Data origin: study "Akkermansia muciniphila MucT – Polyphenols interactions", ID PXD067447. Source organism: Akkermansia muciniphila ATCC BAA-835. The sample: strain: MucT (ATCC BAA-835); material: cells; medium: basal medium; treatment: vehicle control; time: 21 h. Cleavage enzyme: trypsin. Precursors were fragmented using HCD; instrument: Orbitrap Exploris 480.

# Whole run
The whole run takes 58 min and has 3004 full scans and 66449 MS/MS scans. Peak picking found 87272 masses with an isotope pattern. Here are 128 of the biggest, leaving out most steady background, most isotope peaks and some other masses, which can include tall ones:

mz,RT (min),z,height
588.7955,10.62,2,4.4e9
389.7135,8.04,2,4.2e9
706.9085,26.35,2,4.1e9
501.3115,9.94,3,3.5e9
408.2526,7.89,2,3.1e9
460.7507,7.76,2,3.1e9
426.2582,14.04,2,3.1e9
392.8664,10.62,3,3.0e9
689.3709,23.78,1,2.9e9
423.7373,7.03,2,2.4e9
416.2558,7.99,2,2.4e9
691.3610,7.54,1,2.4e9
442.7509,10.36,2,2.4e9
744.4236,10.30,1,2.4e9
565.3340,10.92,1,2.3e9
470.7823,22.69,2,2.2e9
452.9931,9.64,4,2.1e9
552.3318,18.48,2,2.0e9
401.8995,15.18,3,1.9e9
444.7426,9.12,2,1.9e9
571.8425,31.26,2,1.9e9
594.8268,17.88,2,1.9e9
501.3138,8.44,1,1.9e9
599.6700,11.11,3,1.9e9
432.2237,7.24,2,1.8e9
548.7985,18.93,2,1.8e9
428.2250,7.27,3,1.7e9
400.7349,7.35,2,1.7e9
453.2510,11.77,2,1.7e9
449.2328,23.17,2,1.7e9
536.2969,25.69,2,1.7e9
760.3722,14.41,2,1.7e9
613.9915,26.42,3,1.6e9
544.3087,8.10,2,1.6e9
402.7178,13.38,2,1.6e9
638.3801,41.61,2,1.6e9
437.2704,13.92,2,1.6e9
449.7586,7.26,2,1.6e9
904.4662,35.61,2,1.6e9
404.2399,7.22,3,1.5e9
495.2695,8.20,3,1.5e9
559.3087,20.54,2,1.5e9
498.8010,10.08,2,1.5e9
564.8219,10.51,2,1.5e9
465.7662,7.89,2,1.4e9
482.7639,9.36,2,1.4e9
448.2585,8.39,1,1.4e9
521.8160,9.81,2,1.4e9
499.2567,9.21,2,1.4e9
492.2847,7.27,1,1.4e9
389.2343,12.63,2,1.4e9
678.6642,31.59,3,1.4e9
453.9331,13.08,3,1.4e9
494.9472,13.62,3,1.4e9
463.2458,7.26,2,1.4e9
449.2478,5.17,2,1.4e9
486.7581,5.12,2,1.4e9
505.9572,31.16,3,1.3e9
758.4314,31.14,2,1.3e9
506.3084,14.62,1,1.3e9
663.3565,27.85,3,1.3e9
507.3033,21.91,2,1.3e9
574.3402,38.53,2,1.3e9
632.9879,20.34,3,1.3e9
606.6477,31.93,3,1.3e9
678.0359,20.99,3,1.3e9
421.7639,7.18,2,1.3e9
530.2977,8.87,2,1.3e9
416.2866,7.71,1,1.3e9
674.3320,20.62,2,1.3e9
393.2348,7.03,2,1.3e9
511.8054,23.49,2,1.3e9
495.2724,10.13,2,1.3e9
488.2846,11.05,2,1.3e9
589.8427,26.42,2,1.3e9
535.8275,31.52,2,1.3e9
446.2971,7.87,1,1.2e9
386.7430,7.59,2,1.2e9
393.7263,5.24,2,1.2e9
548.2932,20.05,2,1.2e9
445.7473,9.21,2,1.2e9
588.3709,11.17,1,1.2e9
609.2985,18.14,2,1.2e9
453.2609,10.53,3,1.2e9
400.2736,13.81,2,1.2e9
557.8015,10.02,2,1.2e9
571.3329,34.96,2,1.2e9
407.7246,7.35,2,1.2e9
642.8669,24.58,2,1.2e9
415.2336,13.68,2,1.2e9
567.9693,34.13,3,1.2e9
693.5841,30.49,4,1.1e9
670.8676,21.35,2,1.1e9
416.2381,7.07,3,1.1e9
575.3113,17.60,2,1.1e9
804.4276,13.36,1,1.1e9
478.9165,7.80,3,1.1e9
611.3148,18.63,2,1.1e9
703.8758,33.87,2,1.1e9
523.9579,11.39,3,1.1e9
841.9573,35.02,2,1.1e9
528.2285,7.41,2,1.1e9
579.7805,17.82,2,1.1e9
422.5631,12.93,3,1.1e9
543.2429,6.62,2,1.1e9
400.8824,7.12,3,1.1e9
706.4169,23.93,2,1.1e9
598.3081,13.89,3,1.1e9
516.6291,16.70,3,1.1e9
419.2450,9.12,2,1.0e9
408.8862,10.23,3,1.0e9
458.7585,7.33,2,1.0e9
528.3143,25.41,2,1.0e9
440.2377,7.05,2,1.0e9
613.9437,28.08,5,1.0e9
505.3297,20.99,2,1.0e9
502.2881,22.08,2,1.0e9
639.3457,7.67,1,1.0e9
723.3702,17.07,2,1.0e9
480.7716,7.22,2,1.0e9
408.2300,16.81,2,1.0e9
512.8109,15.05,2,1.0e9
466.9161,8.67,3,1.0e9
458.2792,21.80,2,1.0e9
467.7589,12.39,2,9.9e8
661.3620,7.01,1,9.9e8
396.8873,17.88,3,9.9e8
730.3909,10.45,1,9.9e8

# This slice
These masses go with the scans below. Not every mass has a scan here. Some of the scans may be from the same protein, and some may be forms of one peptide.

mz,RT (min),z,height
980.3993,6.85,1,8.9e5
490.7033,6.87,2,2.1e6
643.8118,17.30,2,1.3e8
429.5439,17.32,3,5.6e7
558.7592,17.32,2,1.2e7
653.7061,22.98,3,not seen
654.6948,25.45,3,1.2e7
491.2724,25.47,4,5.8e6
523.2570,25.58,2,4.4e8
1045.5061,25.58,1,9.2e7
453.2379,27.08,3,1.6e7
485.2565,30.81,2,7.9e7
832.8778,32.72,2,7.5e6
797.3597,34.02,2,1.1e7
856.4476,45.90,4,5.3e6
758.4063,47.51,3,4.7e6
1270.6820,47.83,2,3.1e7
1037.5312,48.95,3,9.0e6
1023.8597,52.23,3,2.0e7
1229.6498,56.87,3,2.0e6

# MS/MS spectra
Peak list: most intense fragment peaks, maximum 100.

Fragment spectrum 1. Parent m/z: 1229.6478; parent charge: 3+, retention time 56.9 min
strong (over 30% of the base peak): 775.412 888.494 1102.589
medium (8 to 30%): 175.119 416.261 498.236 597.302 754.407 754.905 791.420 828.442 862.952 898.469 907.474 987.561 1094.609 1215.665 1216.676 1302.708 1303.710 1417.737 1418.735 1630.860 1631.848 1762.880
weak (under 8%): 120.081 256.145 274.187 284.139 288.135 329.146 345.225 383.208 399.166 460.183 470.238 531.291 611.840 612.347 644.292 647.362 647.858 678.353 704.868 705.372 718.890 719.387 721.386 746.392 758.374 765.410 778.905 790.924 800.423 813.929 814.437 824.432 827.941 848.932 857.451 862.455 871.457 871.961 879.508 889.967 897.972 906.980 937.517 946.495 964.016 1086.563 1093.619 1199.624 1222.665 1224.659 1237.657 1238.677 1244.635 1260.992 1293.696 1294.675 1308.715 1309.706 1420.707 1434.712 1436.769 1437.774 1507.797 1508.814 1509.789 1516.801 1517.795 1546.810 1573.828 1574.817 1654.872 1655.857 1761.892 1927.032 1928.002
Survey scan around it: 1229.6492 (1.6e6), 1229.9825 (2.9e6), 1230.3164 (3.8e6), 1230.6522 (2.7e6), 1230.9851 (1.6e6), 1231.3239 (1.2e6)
Sequence: VDPWVNLLRGSAQAFSAIMGGVDSIDVLPFDAAVR
Confidence: 0.90
Source protein: Methylmalonyl-CoA mutase (Amuc_1984, B2UNS9)
Interpreted peaks: {"immonium F": 120.08, "y1": 175.12, "int. PW-CO": 256.15, "y2": 274.19, "int. PW": 284.14, "int. GGVD": 329.15, "y3": 345.23, "int. PWV": 383.21, "int. DPW": 399.17, "y4": 416.26, "a4": 470.24, "b4": 498.24, "y5": 531.29, "b5": 597.30, "y6": 678.35, "b13^2+": 718.89, "b13^2+ isotope": 719.39, "b14^2+": 754.41, "b14^2+ isotope": 754.91, "y7": 775.41, "y15-NH3^2+": 778.91, "b7": 824.43, "b15^2+": 827.94, "b15^2+ isotope": 828.44, "b16-H2O^2+": 862.46, "b16-NH3^2+": 862.95, "b16^2+": 871.46, "b16^2+ isotope": 871.96, "y8": 888.49, "b17-H2O^2+": 897.97, "b17-NH3^2+": 898.47, "b17^2+": 906.98, "b17^2+ isotope": 907.47, "b8": 937.52, "y9": 987.56, "b9": 1093.62, "y10": 1102.59, "y11": 1215.67, "y11 isotope": 1216.68, "b11": 1237.66, "y12": 1302.71, "y12 isotope": 1303.71, "b12": 1308.72, "y13": 1417.74, "y13 isotope": 1418.74, "b13": 1436.77, "b13 isotope": 1437.77, "b14": 1507.80, "y14": 1516.80, "y14 isotope": 1517.80, "y15": 1573.83, "y16": 1630.86, "b15": 1654.87, "y17": 1761.89, "y19-H2O": 1928.00}

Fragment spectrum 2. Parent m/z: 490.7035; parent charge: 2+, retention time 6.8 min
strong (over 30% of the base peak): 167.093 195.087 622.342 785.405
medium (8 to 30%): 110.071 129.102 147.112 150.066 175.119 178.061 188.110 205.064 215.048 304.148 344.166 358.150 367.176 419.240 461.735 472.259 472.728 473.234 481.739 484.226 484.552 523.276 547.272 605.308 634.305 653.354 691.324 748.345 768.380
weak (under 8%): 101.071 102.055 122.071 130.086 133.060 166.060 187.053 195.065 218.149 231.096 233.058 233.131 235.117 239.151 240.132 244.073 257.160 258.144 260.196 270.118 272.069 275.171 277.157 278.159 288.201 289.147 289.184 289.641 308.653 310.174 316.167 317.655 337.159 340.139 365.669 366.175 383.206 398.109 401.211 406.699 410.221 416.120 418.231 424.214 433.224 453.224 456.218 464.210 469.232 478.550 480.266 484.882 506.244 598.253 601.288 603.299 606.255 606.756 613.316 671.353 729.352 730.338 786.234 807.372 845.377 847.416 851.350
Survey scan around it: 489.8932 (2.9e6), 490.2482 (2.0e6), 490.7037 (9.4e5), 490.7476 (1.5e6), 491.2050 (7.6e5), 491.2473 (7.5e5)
Sequence: ECGGSEEAAK
Confidence: 0.99
Source protein: Methylmalonyl-CoA mutase (Amuc_1984, B2UNS9)
Interpreted peaks: {"a1": 102.06, "y1-H2O": 129.10, "y1-NH3": 130.09, "y1": 147.11, "a2": 205.06, "b2-H2O": 215.05, "y2": 218.15, "b2": 233.06, "b3-H2O": 272.07, "y3": 289.18, "y6-H2O^2+": 308.65, "y6^2+": 317.66, "y7-H2O^2+": 337.16, "y8-H2O^2+": 365.67, "b5-H2O": 416.12, "y4": 418.23, "y5": 547.27, "y6": 634.31, "y7": 691.32, "y8-H2O": 730.34, "y8": 748.35, "y9": 851.35}

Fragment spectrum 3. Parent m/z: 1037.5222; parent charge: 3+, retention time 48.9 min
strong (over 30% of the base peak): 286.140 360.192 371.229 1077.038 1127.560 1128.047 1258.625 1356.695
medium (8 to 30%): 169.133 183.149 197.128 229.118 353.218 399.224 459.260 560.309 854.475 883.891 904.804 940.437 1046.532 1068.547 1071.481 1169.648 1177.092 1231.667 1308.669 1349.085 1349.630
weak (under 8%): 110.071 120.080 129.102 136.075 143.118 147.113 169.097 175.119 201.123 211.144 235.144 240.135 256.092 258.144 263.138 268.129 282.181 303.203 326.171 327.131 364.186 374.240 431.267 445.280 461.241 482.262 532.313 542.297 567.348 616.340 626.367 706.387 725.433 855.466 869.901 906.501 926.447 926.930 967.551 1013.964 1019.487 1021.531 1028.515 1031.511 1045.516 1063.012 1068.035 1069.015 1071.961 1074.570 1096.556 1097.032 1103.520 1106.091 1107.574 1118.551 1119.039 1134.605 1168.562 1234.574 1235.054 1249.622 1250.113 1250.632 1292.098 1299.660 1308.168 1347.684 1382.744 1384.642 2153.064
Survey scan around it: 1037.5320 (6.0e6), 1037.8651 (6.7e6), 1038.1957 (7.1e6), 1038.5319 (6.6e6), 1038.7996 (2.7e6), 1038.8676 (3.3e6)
Sequence: LDGLPVYVTPGSCGLGT[Dehydrated]LSM[Oxidation]FLNTCKAAGVK
Confidence: 0.10
Also possible: LDGLPVYVTPGSCGLGTLSM[Oxidation]FLNT[Dehydrated]CKAAGVK 0.10; LDGLPVYVTPGS[Dehydrated]CGLGTLSM[Oxidation]FLNTCKAAGVK 0.10; LDGLPVYVTPGSCGLGTLS[Dehydrated]M[Oxidation]FLNTCKAAGVK 0.05
Too few site-determining ions to place the modification firmly.
Source protein: Methylmalonyl-CoA mutase (Amuc_1984, B2UNS9), if the peptide is right
Interpreted peaks, taking the likeliest candidate: {"immonium F": 120.08, "y1-H2O": 129.10, "immonium Y": 136.08, "y1": 147.11, "int. PV-CO": 169.13, "int. LP-CO": 183.15, "int. PV": 197.13, "a2": 201.12, "int. LP": 211.14, "b2": 229.12, "int. VY-CO": 235.14, "a3": 258.14, "int. VY": 263.14, "b3-H2O": 268.13, "b3": 286.14, "y3": 303.20, "int. PVY": 360.19, "int. YVT": 364.19, "a4": 371.23, "y4": 374.24, "b4": 399.22, "y5": 445.28, "int. PVYV": 459.26, "int. YVTP": 461.24, "int. PVYVT": 560.31, "y21-H2O^2+": 1019.49, "y21^2+": 1028.52, "prec-H2O^3+": 1031.51, "y22-H2O^2+": 1068.04, "y22^2+": 1077.04, "y23-H2O^2+": 1118.55, "y23-NH3^2+": 1119.04, "y23^2+": 1127.56, "y11-NH3": 1134.61, "y24-NH3^2+": 1168.56, "y24^2+": 1177.09, "y25-H2O^2+": 1249.62, "y25-NH3^2+": 1250.11, "y25^2+": 1258.63, "y26-NH3^2+": 1299.66, "y26^2+": 1308.17, "y26^2+ isotope": 1308.67, "y27-H2O^2+": 1347.68, "y27^2+": 1356.70, "y22": 2153.06}

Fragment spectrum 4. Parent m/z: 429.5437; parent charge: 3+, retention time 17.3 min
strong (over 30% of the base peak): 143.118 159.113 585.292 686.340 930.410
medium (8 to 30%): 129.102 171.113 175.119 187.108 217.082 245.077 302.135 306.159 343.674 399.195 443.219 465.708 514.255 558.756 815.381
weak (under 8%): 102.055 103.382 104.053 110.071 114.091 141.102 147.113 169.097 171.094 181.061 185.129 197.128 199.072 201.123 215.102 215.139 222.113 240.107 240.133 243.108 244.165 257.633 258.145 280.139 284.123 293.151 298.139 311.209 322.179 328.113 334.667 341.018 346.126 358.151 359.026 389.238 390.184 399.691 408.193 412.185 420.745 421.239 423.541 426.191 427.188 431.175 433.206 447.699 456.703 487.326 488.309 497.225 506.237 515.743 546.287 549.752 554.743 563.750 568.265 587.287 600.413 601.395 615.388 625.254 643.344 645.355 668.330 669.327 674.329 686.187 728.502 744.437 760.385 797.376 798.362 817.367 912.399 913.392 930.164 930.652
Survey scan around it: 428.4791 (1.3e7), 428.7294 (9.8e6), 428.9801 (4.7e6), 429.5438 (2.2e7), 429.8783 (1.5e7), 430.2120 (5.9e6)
Sequence: GLSVDETAAHMR
Confidence: 0.99
Source protein: Methylmalonyl-CoA mutase (Amuc_1984, B2UNS9)
Interpreted peaks: {"immonium E": 102.06, "immonium M": 104.05, "immonium H": 110.07, "a2": 143.12, "int. SV-CO": 159.11, "int. SV-H2O": 169.10, "b2": 171.11, "y1": 175.12, "int. SV": 187.11, "int. LS": 201.12, "int. VD": 215.10, "int. DE-CO": 217.08, "y3^2+": 222.11, "b3-H2O": 240.13, "int. DE": 245.08, "y4^2+": 257.63, "b3": 258.15, "int. AAH": 280.14, "int. SVD-H2O": 284.12, "y5^2+": 293.15, "int. SVD": 302.14, "y2": 306.16, "int. DET-H2O": 328.11, "y6-H2O^2+": 334.67, "y6^2+": 343.67, "int. DET": 346.13, "y7^2+": 408.19, "prec-H2O^3+": 423.54, "y3-NH3": 426.19, "int. SVDE": 431.18, "y3": 443.22, "y8-H2O^2+": 456.70, "y8^2+": 465.71, "y4-NH3": 497.23, "y9-H2O^2+": 506.24, "y4": 514.26, "y10-H2O^2+": 549.75, "y10^2+": 558.76, "y5-NH3": 568.27, "y5": 585.29, "y6-H2O": 668.33, "y6": 686.34, "y7-H2O": 797.38, "y7-NH3": 798.36, "y7": 815.38, "y8-H2O": 912.40, "y8-NH3": 913.39, "y8": 930.41}

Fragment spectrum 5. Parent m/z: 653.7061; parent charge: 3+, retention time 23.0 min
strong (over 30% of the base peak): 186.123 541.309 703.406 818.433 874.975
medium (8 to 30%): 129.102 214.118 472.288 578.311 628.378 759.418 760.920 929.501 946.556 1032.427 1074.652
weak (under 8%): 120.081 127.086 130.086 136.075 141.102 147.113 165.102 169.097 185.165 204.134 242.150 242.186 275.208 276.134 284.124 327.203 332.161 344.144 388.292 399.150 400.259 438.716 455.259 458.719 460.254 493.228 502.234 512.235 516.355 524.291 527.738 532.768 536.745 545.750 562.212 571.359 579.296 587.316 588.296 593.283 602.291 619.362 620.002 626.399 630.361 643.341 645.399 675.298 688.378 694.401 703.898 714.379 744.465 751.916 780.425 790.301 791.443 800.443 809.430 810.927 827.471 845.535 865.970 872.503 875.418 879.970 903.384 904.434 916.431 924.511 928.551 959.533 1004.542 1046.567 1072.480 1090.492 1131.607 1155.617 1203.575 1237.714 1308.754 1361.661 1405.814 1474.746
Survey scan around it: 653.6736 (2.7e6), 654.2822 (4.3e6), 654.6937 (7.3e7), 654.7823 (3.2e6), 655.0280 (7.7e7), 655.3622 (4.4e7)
Sequence: AAGVKTADLKGGVLYDPVGK
Confidence: 0.90
Source protein: Methylmalonyl-CoA mutase (Amuc_1984, B2UNS9)
Interpreted peaks: {"y1-H2O": 129.10, "y1-NH3": 130.09, "immonium Y": 136.08, "y1": 147.11, "y2-H2O": 186.12, "y2": 204.13, "y4": 400.26, "b8": 714.38, "b16^2+": 780.43, "y9-H2O": 929.50, "y10": 1004.54}
Likely interfering peptide: NVIDDPAYKTTVEQLKK [z=3] - b2 214.12, y2 275.21, b3 327.20, y3 388.29, y6 744.47, y8 946.56, y9 1074.65, y10 1237.71, y11 1308.75, y12 1405.81

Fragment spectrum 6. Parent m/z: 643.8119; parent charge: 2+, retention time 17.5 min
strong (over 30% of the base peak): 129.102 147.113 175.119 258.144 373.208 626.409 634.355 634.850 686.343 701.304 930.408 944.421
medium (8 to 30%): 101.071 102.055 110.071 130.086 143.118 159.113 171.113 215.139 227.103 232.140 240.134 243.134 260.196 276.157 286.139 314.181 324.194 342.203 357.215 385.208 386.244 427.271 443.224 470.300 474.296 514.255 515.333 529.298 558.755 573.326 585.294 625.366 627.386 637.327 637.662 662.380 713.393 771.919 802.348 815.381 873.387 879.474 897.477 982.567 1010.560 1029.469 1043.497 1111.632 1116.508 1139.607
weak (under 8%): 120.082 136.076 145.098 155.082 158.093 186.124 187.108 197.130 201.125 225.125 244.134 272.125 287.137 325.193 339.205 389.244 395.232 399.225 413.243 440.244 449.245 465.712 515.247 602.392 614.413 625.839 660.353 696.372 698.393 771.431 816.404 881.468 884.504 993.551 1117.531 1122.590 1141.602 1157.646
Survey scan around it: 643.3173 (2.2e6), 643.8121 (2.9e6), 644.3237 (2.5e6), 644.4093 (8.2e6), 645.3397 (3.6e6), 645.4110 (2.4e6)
The same neutral mass as scan 4, in a different charge state and at about the same time. Shared peaks include that scan's y3, y4, y5, y6, y7, y8, y8^2+ and y10^2+.
Sequence: GLSVDETAAHMR
Confidence: 0.99
Source protein: Methylmalonyl-CoA mutase (Amuc_1984, B2UNS9)
Interpreted peaks: {"immonium E": 102.06, "immonium H": 110.07, "a2": 143.12, "y1-NH3": 158.09, "b2": 171.11, "y1": 175.12, "b3-H2O": 240.13, "b3": 258.14, "b4-H2O": 339.21, "b4": 357.22, "y3": 443.22, "y8^2+": 465.71, "y4": 514.26, "y9^2+": 515.25, "y10^2+": 558.76, "y5": 585.29, "y6": 686.34, "y7": 815.38, "y8": 930.41, "y9": 1029.47, "y10": 1116.51}
Likely interfering peptide: EIVAATPCGPDGR [z=2] - y2 232.14, b2 243.13, b3 342.20, y7 701.30, y8 802.35, y9 873.39, y10 944.42, y11 1043.50

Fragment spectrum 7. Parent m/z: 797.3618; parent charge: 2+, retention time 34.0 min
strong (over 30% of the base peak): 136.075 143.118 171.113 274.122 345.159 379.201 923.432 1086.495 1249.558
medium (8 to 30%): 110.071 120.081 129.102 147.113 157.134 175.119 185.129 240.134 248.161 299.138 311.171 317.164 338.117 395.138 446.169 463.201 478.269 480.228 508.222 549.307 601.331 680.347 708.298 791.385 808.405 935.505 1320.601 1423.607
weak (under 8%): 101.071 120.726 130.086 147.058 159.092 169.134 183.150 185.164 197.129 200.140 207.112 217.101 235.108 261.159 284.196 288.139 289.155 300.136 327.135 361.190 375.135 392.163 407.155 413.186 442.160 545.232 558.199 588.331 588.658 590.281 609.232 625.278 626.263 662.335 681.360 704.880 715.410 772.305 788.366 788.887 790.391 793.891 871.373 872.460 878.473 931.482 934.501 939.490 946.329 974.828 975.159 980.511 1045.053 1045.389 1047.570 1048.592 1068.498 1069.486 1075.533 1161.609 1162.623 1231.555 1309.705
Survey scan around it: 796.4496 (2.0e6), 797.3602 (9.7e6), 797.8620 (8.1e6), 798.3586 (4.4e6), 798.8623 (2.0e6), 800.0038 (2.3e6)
Sequence: GICAYYDQMAVMTK
Confidence: 0.99
Source protein: Methylmalonyl-CoA mutase (Amuc_1984, B2UNS9)
Interpreted peaks: {"immonium Q": 101.07, "y1-H2O": 129.10, "y1-NH3": 130.09, "immonium Y": 136.08, "a2": 143.12, "y1": 147.11, "b2": 171.11, "int. AY-CO": 207.11, "int. IC": 217.10, "int. AY": 235.11, "y2": 248.16, "b3": 274.12, "int. ICA": 288.14, "int. YY-CO": 299.14, "a4": 317.16, "int. YY": 327.14, "int. CAY": 338.12, "b4": 345.16, "y3-H2O": 361.19, "int. DQM": 375.14, "y3": 379.20, "int. YDQ": 407.16, "int. YYD": 442.16, "int. DQMA": 446.17, "y4": 478.27, "a5": 480.23, "b5": 508.22, "y5": 549.31, "y10^2+": 625.28, "y6-H2O": 662.34, "y6": 680.35, "y7-H2O": 790.39, "y7-NH3": 791.39, "y7": 808.41, "y8": 923.43, "y9": 1086.50, "y10-H2O": 1231.56, "y10": 1249.56, "y11": 1320.60, "y12": 1423.61}

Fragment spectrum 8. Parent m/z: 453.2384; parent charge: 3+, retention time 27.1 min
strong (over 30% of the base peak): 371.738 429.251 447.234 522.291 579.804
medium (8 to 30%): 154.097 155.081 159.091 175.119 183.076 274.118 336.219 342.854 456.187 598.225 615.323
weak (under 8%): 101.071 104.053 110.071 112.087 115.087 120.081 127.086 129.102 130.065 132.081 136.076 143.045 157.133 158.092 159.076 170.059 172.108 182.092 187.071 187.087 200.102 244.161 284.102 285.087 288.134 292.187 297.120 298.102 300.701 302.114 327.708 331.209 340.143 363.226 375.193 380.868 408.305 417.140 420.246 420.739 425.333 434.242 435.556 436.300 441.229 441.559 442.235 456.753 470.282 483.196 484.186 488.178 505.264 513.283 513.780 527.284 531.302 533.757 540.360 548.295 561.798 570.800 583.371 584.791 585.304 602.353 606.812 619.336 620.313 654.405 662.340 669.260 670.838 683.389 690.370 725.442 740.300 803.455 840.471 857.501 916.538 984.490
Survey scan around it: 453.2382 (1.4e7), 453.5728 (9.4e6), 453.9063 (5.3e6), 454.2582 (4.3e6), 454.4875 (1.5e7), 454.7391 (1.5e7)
Sequence: QADWDAALRGVR
Confidence: 0.99
Source protein: Methylmalonyl-CoA mutase (Amuc_1984, B2UNS9)
Interpreted peaks: {"a1": 101.07, "immonium R-NH3": 112.09, "y1-NH3": 158.09, "int. AD-CO": 159.08, "immonium W": 159.09, "a2": 172.11, "y1": 175.12, "b2-H2O": 182.09, "b2-NH3": 183.08, "int. AD": 187.07, "b2": 200.10, "y4^2+": 244.16, "int. DW-CO": 274.12, "y5-NH3^2+": 292.19, "b3-H2O": 297.12, "b3-NH3": 298.10, "y5^2+": 300.70, "int. DW": 302.11, "y6-NH3^2+": 327.71, "y3": 331.21, "y6^2+": 336.22, "y7-NH3^2+": 363.23, "y7^2+": 371.74, "int. DWD": 417.14, "y8-H2O^2+": 420.25, "y8-NH3^2+": 420.74, "y8^2+": 429.25, "prec-H2O^3+": 447.23, "y4-NH3": 470.28, "b4-H2O": 483.20, "b4-NH3": 484.19, "int. ADWD": 488.18, "y9-H2O^2+": 513.28, "y9-NH3^2+": 513.78, "y9^2+": 522.29, "b10-H2O^2+": 533.76, "y10-H2O^2+": 570.80, "y10^2+": 579.80, "y5-NH3": 583.37, "b5-H2O": 598.23, "y11-NH3^2+": 606.81, "y11^2+": 615.32, "y6-NH3": 654.41, "b6-H2O": 669.26, "y7-NH3": 725.44, "b7-H2O": 740.30, "y8-NH3": 840.47, "y8": 857.50}

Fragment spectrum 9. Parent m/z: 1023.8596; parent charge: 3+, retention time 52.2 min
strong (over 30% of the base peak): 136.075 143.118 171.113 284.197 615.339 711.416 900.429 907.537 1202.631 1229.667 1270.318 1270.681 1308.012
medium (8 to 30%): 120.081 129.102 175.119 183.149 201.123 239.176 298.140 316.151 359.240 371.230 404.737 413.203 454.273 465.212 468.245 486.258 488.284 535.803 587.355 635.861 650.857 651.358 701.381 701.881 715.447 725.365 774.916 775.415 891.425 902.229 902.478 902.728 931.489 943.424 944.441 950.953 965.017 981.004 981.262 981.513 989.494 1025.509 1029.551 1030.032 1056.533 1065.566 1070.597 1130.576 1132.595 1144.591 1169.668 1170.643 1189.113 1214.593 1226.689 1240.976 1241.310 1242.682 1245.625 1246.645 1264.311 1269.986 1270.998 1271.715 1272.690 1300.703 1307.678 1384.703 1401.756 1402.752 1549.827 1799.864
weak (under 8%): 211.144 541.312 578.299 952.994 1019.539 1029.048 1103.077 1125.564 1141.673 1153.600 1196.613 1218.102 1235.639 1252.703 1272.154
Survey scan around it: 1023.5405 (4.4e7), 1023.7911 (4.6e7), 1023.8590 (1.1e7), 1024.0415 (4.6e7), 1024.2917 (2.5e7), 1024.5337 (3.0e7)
Sequence: GVRLDGLPVYVTPGSC[Propionamide]GLGTLSMFLNTCK
Confidence: 0.70
Source protein: Methylmalonyl-CoA mutase (Amuc_1984, B2UNS9), if the peptide is right
Interpreted peaks: {"immonium F": 120.08, "a2": 129.10, "immonium Y": 136.08, "b8^2+": 404.74, "b9^2+": 454.27, "y4": 465.21, "b10^2+": 535.80, "b5": 541.31, "y5": 578.30, "b12^2+": 635.86, "b7": 711.42, "y6": 725.37, "y17-H2O^2+": 891.43, "y17^2+": 900.43, "b9": 907.54, "y18^2+": 950.95, "y9": 1056.53, "b10": 1070.60, "a11": 1141.67, "b11": 1169.67, "y11": 1214.59, "b24^2+": 1246.65, "b12-H2O": 1252.70, "y13": 1384.70, "y17": 1799.86}

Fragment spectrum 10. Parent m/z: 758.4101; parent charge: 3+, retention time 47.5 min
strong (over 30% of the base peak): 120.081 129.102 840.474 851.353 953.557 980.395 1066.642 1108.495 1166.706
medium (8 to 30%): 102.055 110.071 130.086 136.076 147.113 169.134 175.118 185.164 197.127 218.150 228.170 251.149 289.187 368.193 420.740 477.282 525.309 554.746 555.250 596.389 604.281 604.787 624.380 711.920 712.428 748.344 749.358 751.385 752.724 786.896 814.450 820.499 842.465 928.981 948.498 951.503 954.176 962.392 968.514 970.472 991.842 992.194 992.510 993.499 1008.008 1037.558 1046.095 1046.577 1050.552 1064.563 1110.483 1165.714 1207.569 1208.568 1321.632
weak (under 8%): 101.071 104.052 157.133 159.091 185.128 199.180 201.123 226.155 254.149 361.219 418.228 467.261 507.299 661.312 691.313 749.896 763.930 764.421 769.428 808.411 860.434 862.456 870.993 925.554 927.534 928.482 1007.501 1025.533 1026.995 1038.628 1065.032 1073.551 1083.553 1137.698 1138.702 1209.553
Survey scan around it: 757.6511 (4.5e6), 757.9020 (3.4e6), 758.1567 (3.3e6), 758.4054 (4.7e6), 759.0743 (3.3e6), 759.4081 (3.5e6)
Against scan 2, the neutral mass is about 1292.82 Da heavier. The peaks in common include scan 2's y1, y2, y3, y4, y7, y8 and y9.
Sequence: ALRELWAIIVKECGGSEEAAK
Confidence: 0.90
Source protein: Methylmalonyl-CoA mutase (Amuc_1984, B2UNS9)
Interpreted peaks: {"immonium E": 102.06, "y1-H2O": 129.10, "y1-NH3": 130.09, "y1": 147.11, "a2": 157.13, "immonium W": 159.09, "b2": 185.13, "y2-NH3": 201.12, "y2": 218.15, "y3": 289.19, "y4": 418.23, "b7^2+": 420.74, "b8^2+": 477.28, "b9-NH3^2+": 525.31, "y11^2+": 554.75, "y11^2+ isotope": 555.25, "y12^2+": 604.28, "y12^2+ isotope": 604.79, "y7": 691.31, "b12^2+": 711.92, "y8": 748.34, "prec-NH3^3+": 752.72, "b6": 769.43, "b7": 840.47, "y9": 851.35, "a8": 925.55, "b17^2+": 928.48, "b17^2+ isotope": 928.98, "b8": 953.56, "y10-H2O": 962.39, "y10": 980.40, "b9": 1066.64, "y11": 1108.50, "b10": 1165.71, "y12": 1207.57, "y12 isotope": 1208.57}

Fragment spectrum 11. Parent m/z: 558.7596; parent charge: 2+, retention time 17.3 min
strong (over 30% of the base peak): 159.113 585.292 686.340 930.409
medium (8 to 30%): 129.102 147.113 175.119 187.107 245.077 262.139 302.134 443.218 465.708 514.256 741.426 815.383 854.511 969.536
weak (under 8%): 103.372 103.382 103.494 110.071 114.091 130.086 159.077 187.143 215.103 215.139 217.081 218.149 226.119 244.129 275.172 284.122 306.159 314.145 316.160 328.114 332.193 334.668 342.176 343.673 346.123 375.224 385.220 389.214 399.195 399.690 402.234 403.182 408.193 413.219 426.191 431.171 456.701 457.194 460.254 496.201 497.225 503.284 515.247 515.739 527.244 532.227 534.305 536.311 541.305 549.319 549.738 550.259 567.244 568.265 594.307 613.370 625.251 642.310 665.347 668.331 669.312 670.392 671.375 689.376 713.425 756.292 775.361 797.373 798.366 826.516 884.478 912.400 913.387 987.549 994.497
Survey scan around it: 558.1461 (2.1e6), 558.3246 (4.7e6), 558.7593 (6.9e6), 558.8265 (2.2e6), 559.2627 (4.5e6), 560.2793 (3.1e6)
Relative to scan 6, this peptide measures about 170.10 Da lighter. Shared peaks include scan 6's y3, y4, y5, y6, y7, y8, y8^2+ and y9^2+. Moved by the same mass: that scan's b4 to 187.11 (b2 here).
Sequence: SVDETAAHMR
Confidence: 0.99
Source protein: Methylmalonyl-CoA mutase (Amuc_1984, B2UNS9)
Interpreted peaks: {"immonium H": 110.07, "a2": 159.11, "y1": 175.12, "b2": 187.11, "int. VD": 215.10, "int. DE-CO": 217.08, "int. TAA-H2O": 226.12, "int. TAA": 244.13, "int. DE": 245.08, "b3-H2O": 284.12, "b3": 302.13, "y2": 306.16, "int. DET-H2O": 328.11, "y6-H2O^2+": 334.67, "y6^2+": 343.67, "int. DET": 346.12, "y7^2+": 408.19, "y3-NH3": 426.19, "y3": 443.22, "y8-H2O^2+": 456.70, "y8-NH3^2+": 457.19, "y8^2+": 465.71, "y4-NH3": 497.23, "y4": 514.26, "y9^2+": 515.25, "b5": 532.23, "y5-NH3": 568.27, "y5": 585.29, "y6-H2O": 668.33, "y6-NH3": 669.31, "y6": 686.34, "y7-H2O": 797.37, "y7": 815.38, "y8-H2O": 912.40, "y8-NH3": 913.39, "y8": 930.41}

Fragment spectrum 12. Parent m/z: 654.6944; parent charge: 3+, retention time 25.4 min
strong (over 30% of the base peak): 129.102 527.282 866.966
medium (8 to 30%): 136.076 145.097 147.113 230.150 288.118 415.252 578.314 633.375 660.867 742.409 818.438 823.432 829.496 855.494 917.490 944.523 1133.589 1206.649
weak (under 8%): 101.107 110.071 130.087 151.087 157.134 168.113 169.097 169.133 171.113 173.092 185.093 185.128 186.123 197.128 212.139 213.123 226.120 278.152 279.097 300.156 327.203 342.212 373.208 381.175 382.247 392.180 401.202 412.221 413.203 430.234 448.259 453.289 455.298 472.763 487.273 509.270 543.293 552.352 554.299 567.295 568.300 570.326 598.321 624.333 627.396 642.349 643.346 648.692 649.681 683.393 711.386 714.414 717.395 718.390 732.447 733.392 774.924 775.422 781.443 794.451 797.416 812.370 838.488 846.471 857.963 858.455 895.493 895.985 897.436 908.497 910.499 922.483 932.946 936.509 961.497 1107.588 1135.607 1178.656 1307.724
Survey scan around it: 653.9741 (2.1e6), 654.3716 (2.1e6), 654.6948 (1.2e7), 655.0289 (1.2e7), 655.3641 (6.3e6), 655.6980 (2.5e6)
Sequence: TADLKGGVLYDPVGKAVMK
Confidence: 0.99
Source protein: Methylmalonyl-CoA mutase (Amuc_1984, B2UNS9)
Interpreted peaks: {"immonium K": 101.11, "y1-H2O": 129.10, "y1-NH3": 130.09, "immonium Y": 136.08, "a2": 145.10, "y1": 147.11, "b2": 173.09, "y2": 278.15, "b3": 288.12, "int. ADL": 300.16, "int. GGVL": 327.20, "int. KGGV": 342.21, "a4": 373.21, "int. PVGK": 382.25, "int. LYD": 392.18, "b4": 401.20, "y8^2+": 415.25, "y4": 448.26, "y9^2+": 472.76, "int. PVGKAV": 552.35, "y10^2+": 554.30, "b11^2+": 567.30, "y6": 633.38, "b7": 643.35, "prec-H2O^3+": 648.69, "a8": 714.41, "y14^2+": 717.40, "y7": 732.45, "b8": 742.41, "y15^2+": 781.44, "y8": 829.50, "b9": 855.49, "y17^2+": 895.49, "y9": 944.52, "y10": 1107.59, "b11": 1133.59}

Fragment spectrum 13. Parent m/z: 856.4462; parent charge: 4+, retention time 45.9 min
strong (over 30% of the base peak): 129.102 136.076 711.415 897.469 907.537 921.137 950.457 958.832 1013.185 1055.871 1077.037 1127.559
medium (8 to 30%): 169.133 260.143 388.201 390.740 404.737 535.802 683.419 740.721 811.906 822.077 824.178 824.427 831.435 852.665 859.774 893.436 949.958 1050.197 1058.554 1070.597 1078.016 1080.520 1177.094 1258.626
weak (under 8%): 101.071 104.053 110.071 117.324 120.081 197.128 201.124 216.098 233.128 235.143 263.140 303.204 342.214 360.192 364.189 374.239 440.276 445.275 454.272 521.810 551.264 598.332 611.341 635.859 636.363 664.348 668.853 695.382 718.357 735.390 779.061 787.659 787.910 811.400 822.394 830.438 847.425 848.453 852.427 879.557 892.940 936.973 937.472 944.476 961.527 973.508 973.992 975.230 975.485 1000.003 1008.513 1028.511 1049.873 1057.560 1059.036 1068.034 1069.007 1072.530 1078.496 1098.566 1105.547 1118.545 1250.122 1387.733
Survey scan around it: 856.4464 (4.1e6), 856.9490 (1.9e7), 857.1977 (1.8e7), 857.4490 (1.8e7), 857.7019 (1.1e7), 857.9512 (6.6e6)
Sequence: GVRLDGLPVYVTPGSCGLGT[Dehydrated]LSM[Oxidation]FLNTCKAAGVK
Confidence: 0.10
Also possible: GVRLDGLPVYVTPGSCGLGTLSM[Oxidation]FLNT[Dehydrated]CKAAGVK 0.10; GVRLDGLPVYVTPGS[Dehydrated]CGLGTLSM[Oxidation]FLNTCKAAGVK 0.10; GVRLDGLPVYVTPGSCGLGTLS[Dehydrated]M[Oxidation]FLNTCKAAGVK 0.10
Too few site-determining ions to place the modification firmly.
Source protein: Methylmalonyl-CoA mutase (Amuc_1984, B2UNS9), if the peptide is right
Interpreted peaks, taking the likeliest candidate: {"immonium M": 104.05, "immonium F": 120.08, "a2": 129.10, "immonium Y": 136.08, "y3": 303.20, "int. PVY": 360.19, "int. YVT": 364.19, "y4": 374.24, "b8^2+": 404.74, "y5": 445.28, "b9^2+": 454.27, "b10^2+": 535.80, "b6": 598.33, "b12^2+": 635.86, "b12^2+ isotope": 636.36, "a7": 683.42, "b7": 711.42, "y22^3+": 718.36, "y16-NH3^2+": 811.40, "y16-NH3^2+ isotope": 811.91, "b9": 907.54, "y20^2+": 1000.00, "y21^2+": 1028.51, "y22-H2O^2+": 1068.03, "b10": 1070.60, "y22^2+": 1077.04, "y23-H2O^2+": 1118.55, "y23^2+": 1127.56, "y24^2+": 1177.09, "y25-NH3^2+": 1250.12, "y25^2+": 1258.63}

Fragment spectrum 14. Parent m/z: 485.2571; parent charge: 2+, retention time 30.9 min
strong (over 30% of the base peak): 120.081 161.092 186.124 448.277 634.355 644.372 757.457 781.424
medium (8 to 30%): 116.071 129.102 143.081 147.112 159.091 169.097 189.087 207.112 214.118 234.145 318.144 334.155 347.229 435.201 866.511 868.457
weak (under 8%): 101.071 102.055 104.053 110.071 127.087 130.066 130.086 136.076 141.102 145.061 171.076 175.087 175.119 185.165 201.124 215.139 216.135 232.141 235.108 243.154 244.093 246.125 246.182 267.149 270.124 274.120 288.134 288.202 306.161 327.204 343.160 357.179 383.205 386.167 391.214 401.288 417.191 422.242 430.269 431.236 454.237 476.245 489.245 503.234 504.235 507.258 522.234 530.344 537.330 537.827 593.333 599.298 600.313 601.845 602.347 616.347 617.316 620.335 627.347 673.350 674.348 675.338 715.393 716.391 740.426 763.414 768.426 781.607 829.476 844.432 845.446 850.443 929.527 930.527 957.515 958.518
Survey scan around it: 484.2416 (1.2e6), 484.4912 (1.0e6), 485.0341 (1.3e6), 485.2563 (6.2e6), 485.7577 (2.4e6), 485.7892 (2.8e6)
Sequence: TSFWTLSK
Confidence: 0.99
Source protein: Methylmalonyl-CoA mutase (Amuc_1984, B2UNS9)
Interpreted peaks: {"immonium F": 120.08, "y1-H2O": 129.10, "y1-NH3": 130.09, "y1": 147.11, "immonium W": 159.09, "a2": 161.09, "b2-H2O": 171.08, "b2": 189.09, "int. LS": 201.12, "int. SF-CO": 207.11, "int. TL": 215.14, "y2-H2O": 216.14, "y2": 234.15, "int. SF": 235.11, "int. WT-H2O": 270.12, "int. WT": 288.13, "int. FW-CO": 306.16, "b3-H2O": 318.14, "int. FW": 334.16, "y3": 347.23, "y6^2+": 391.21, "int. FWT-H2O": 417.19, "y4-H2O": 430.27, "int. FWT": 435.20, "y4": 448.28, "prec-H2O^2+": 476.25, "b4": 522.23, "y5-H2O": 616.35, "y5": 634.36, "y6-H2O": 763.41, "y6": 781.42, "y7-H2O": 850.44, "y7": 868.46}
Likely interfering peptide: NVLNEIIR [z=2] - y1 175.12, b2 214.12, y2 288.20, b3 327.20, y3 401.29, y5 644.37, y6 757.46

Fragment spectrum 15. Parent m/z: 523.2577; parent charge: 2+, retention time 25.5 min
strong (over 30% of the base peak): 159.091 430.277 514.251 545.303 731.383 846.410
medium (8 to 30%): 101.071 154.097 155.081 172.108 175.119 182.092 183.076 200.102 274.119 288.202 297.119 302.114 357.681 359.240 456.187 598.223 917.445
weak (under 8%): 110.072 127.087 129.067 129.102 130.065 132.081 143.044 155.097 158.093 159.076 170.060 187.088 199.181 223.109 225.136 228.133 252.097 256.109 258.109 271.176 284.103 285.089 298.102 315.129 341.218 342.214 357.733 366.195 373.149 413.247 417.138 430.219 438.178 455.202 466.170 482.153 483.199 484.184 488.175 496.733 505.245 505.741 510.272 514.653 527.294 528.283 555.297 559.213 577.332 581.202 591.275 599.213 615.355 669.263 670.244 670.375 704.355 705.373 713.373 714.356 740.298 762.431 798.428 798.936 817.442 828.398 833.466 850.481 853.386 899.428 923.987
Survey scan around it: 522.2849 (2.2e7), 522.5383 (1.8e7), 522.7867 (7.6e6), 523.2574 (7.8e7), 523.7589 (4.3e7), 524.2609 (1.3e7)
Relative to scan 8, the neutral mass is about 312.19 Da lighter. The peaks in common include scan 8's b2 and y1. Moved by the same mass, divided by the ion's charge: scan 8's y8 to 545.30 (y5 here), y9^2+ to 366.20 (y6^2+ here).
Sequence: QADWDAALR
Confidence: 0.99
Source protein: Methylmalonyl-CoA mutase (Amuc_1984, B2UNS9)
Interpreted peaks: {"a1": 101.07, "y1-NH3": 158.09, "immonium W": 159.09, "a2": 172.11, "y1": 175.12, "b2-H2O": 182.09, "b2-NH3": 183.08, "b2": 200.10, "int. DAA": 258.11, "y2-NH3": 271.18, "int. DW-CO": 274.12, "y2": 288.20, "b3-H2O": 297.12, "b3-NH3": 298.10, "int. DW": 302.11, "b3": 315.13, "y3-NH3": 342.21, "y6-NH3^2+": 357.68, "y3": 359.24, "y6^2+": 366.20, "int. ADW": 373.15, "y4-NH3": 413.25, "int. DWD": 417.14, "y4": 430.28, "b4-H2O": 483.20, "b4-NH3": 484.18, "int. ADWD": 488.18, "prec-H2O^2+": 514.25, "y5-H2O": 527.29, "y5": 545.30, "b5-H2O": 598.22, "b5-NH3": 599.21, "b6-H2O": 669.26, "b6-NH3": 670.24, "y6-H2O": 713.37, "y6-NH3": 714.36, "y6": 731.38, "b7-H2O": 740.30, "y7-H2O": 828.40, "y7": 846.41, "b8-H2O": 853.39, "y8-H2O": 899.43, "y8": 917.45}

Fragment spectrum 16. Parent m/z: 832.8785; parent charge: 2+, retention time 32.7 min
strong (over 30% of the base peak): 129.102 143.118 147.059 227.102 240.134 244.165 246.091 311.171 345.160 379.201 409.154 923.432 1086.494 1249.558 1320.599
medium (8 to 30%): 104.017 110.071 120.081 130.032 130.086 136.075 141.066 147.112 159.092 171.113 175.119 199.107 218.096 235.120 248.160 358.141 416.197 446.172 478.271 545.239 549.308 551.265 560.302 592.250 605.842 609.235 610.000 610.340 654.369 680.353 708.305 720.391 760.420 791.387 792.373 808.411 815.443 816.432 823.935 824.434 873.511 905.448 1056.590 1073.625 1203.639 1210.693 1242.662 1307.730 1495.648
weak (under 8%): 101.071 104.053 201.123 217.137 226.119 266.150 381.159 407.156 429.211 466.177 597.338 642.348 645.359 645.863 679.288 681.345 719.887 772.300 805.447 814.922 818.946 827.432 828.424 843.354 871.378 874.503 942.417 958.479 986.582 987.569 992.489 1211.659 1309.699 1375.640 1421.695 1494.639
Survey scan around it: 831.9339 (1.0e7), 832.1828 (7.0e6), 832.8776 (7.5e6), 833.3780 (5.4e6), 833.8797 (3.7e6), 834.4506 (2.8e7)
Compared with scan 7, the neutral mass is about 71.03 Da heavier. Recurring here: that scan's y4, y5, y6, y7, y8, y9, y10 and y11. Moved by the same mass: scan 7's b3 to 345.16, b4 to 416.20, y12 to 1494.64.
Sequence: GIC[Propionamide]AYYDQMAVMTK
Confidence: 0.90
Source protein: Methylmalonyl-CoA mutase (Amuc_1984, B2UNS9)
Interpreted peaks: {"immonium Q": 101.07, "immonium M": 104.05, "y1-H2O": 129.10, "y1-NH3": 130.09, "immonium Y": 136.08, "a2": 143.12, "y1": 147.11, "b2": 171.11, "y2": 248.16, "b3": 345.16, "y3": 379.20, "int. YDQ": 407.16, "int. C[Propionamide]AY": 409.15, "b4": 416.20, "int. DQMA": 446.17, "y4": 478.27, "y5": 549.31, "y6": 680.35, "y7-NH3": 791.39, "y7": 808.41, "y8": 923.43, "y9": 1086.49, "y10": 1249.56, "y11": 1320.60, "y12": 1494.64, "y12 isotope": 1495.65}

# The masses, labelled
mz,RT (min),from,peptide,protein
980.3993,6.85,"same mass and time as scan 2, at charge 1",ECGGSEEAAK,Methylmalonyl-CoA mutase (B2UNS9)
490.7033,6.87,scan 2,ECGGSEEAAK,Methylmalonyl-CoA mutase (B2UNS9)
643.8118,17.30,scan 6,GLSVDETAAHMR,Methylmalonyl-CoA mutase (B2UNS9)
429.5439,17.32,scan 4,GLSVDETAAHMR,Methylmalonyl-CoA mutase (B2UNS9)
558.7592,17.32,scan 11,SVDETAAHMR,Methylmalonyl-CoA mutase (B2UNS9)
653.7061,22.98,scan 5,AAGVKTADLKGGVLYDPVGK,Methylmalonyl-CoA mutase (B2UNS9)
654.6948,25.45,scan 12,TADLKGGVLYDPVGKAVMK,Methylmalonyl-CoA mutase (B2UNS9)
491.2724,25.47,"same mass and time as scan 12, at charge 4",TADLKGGVLYDPVGKAVMK,Methylmalonyl-CoA mutase (B2UNS9)
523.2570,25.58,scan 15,QADWDAALR,Methylmalonyl-CoA mutase (B2UNS9)
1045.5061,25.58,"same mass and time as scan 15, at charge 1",QADWDAALR,Methylmalonyl-CoA mutase (B2UNS9)
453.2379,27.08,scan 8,QADWDAALRGVR,Methylmalonyl-CoA mutase (B2UNS9)
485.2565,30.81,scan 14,TSFWTLSK,Methylmalonyl-CoA mutase (B2UNS9)
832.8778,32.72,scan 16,GIC[Propionamide]AYYDQMAVMTK,Methylmalonyl-CoA mutase (B2UNS9)
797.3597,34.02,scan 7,GICAYYDQMAVMTK,Methylmalonyl-CoA mutase (B2UNS9)
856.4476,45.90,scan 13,GVRLDGLPVYVTPGSCGLGT[Dehydrated]LSM[Oxidation]FLNTCKAAGVK (only a guess),"Methylmalonyl-CoA mutase (B2UNS9), if the peptide is right"
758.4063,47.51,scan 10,ALRELWAIIVKECGGSEEAAK,Methylmalonyl-CoA mutase (B2UNS9)
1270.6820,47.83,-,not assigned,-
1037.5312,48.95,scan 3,LDGLPVYVTPGSCGLGT[Dehydrated]LSM[Oxidation]FLNTCKAAGVK (only a guess),"Methylmalonyl-CoA mutase (B2UNS9), if the peptide is right"
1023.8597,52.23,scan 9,GVRLDGLPVYVTPGSC[Propionamide]GLGTLSMFLNTCK (uncertain),"Methylmalonyl-CoA mutase (B2UNS9), if the peptide is right"
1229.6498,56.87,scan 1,VDPWVNLLRGSAQAFSAIMGGVDSIDVLPFDAAVR,Methylmalonyl-CoA mutase (B2UNS9)

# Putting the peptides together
- Scans 1, 2, 4, 5, 6, 7, 8, 10, 11, 12, 14, 15 and 16: 11 peptides of Methylmalonyl-CoA mutase (Amuc_1984, B2UNS9). These scans cover residues 131-142, 169-192, 200-213, 261-272, 290-310 and 317-359 of its 684 residues. Scans 3, 9 and 13 may belong here too.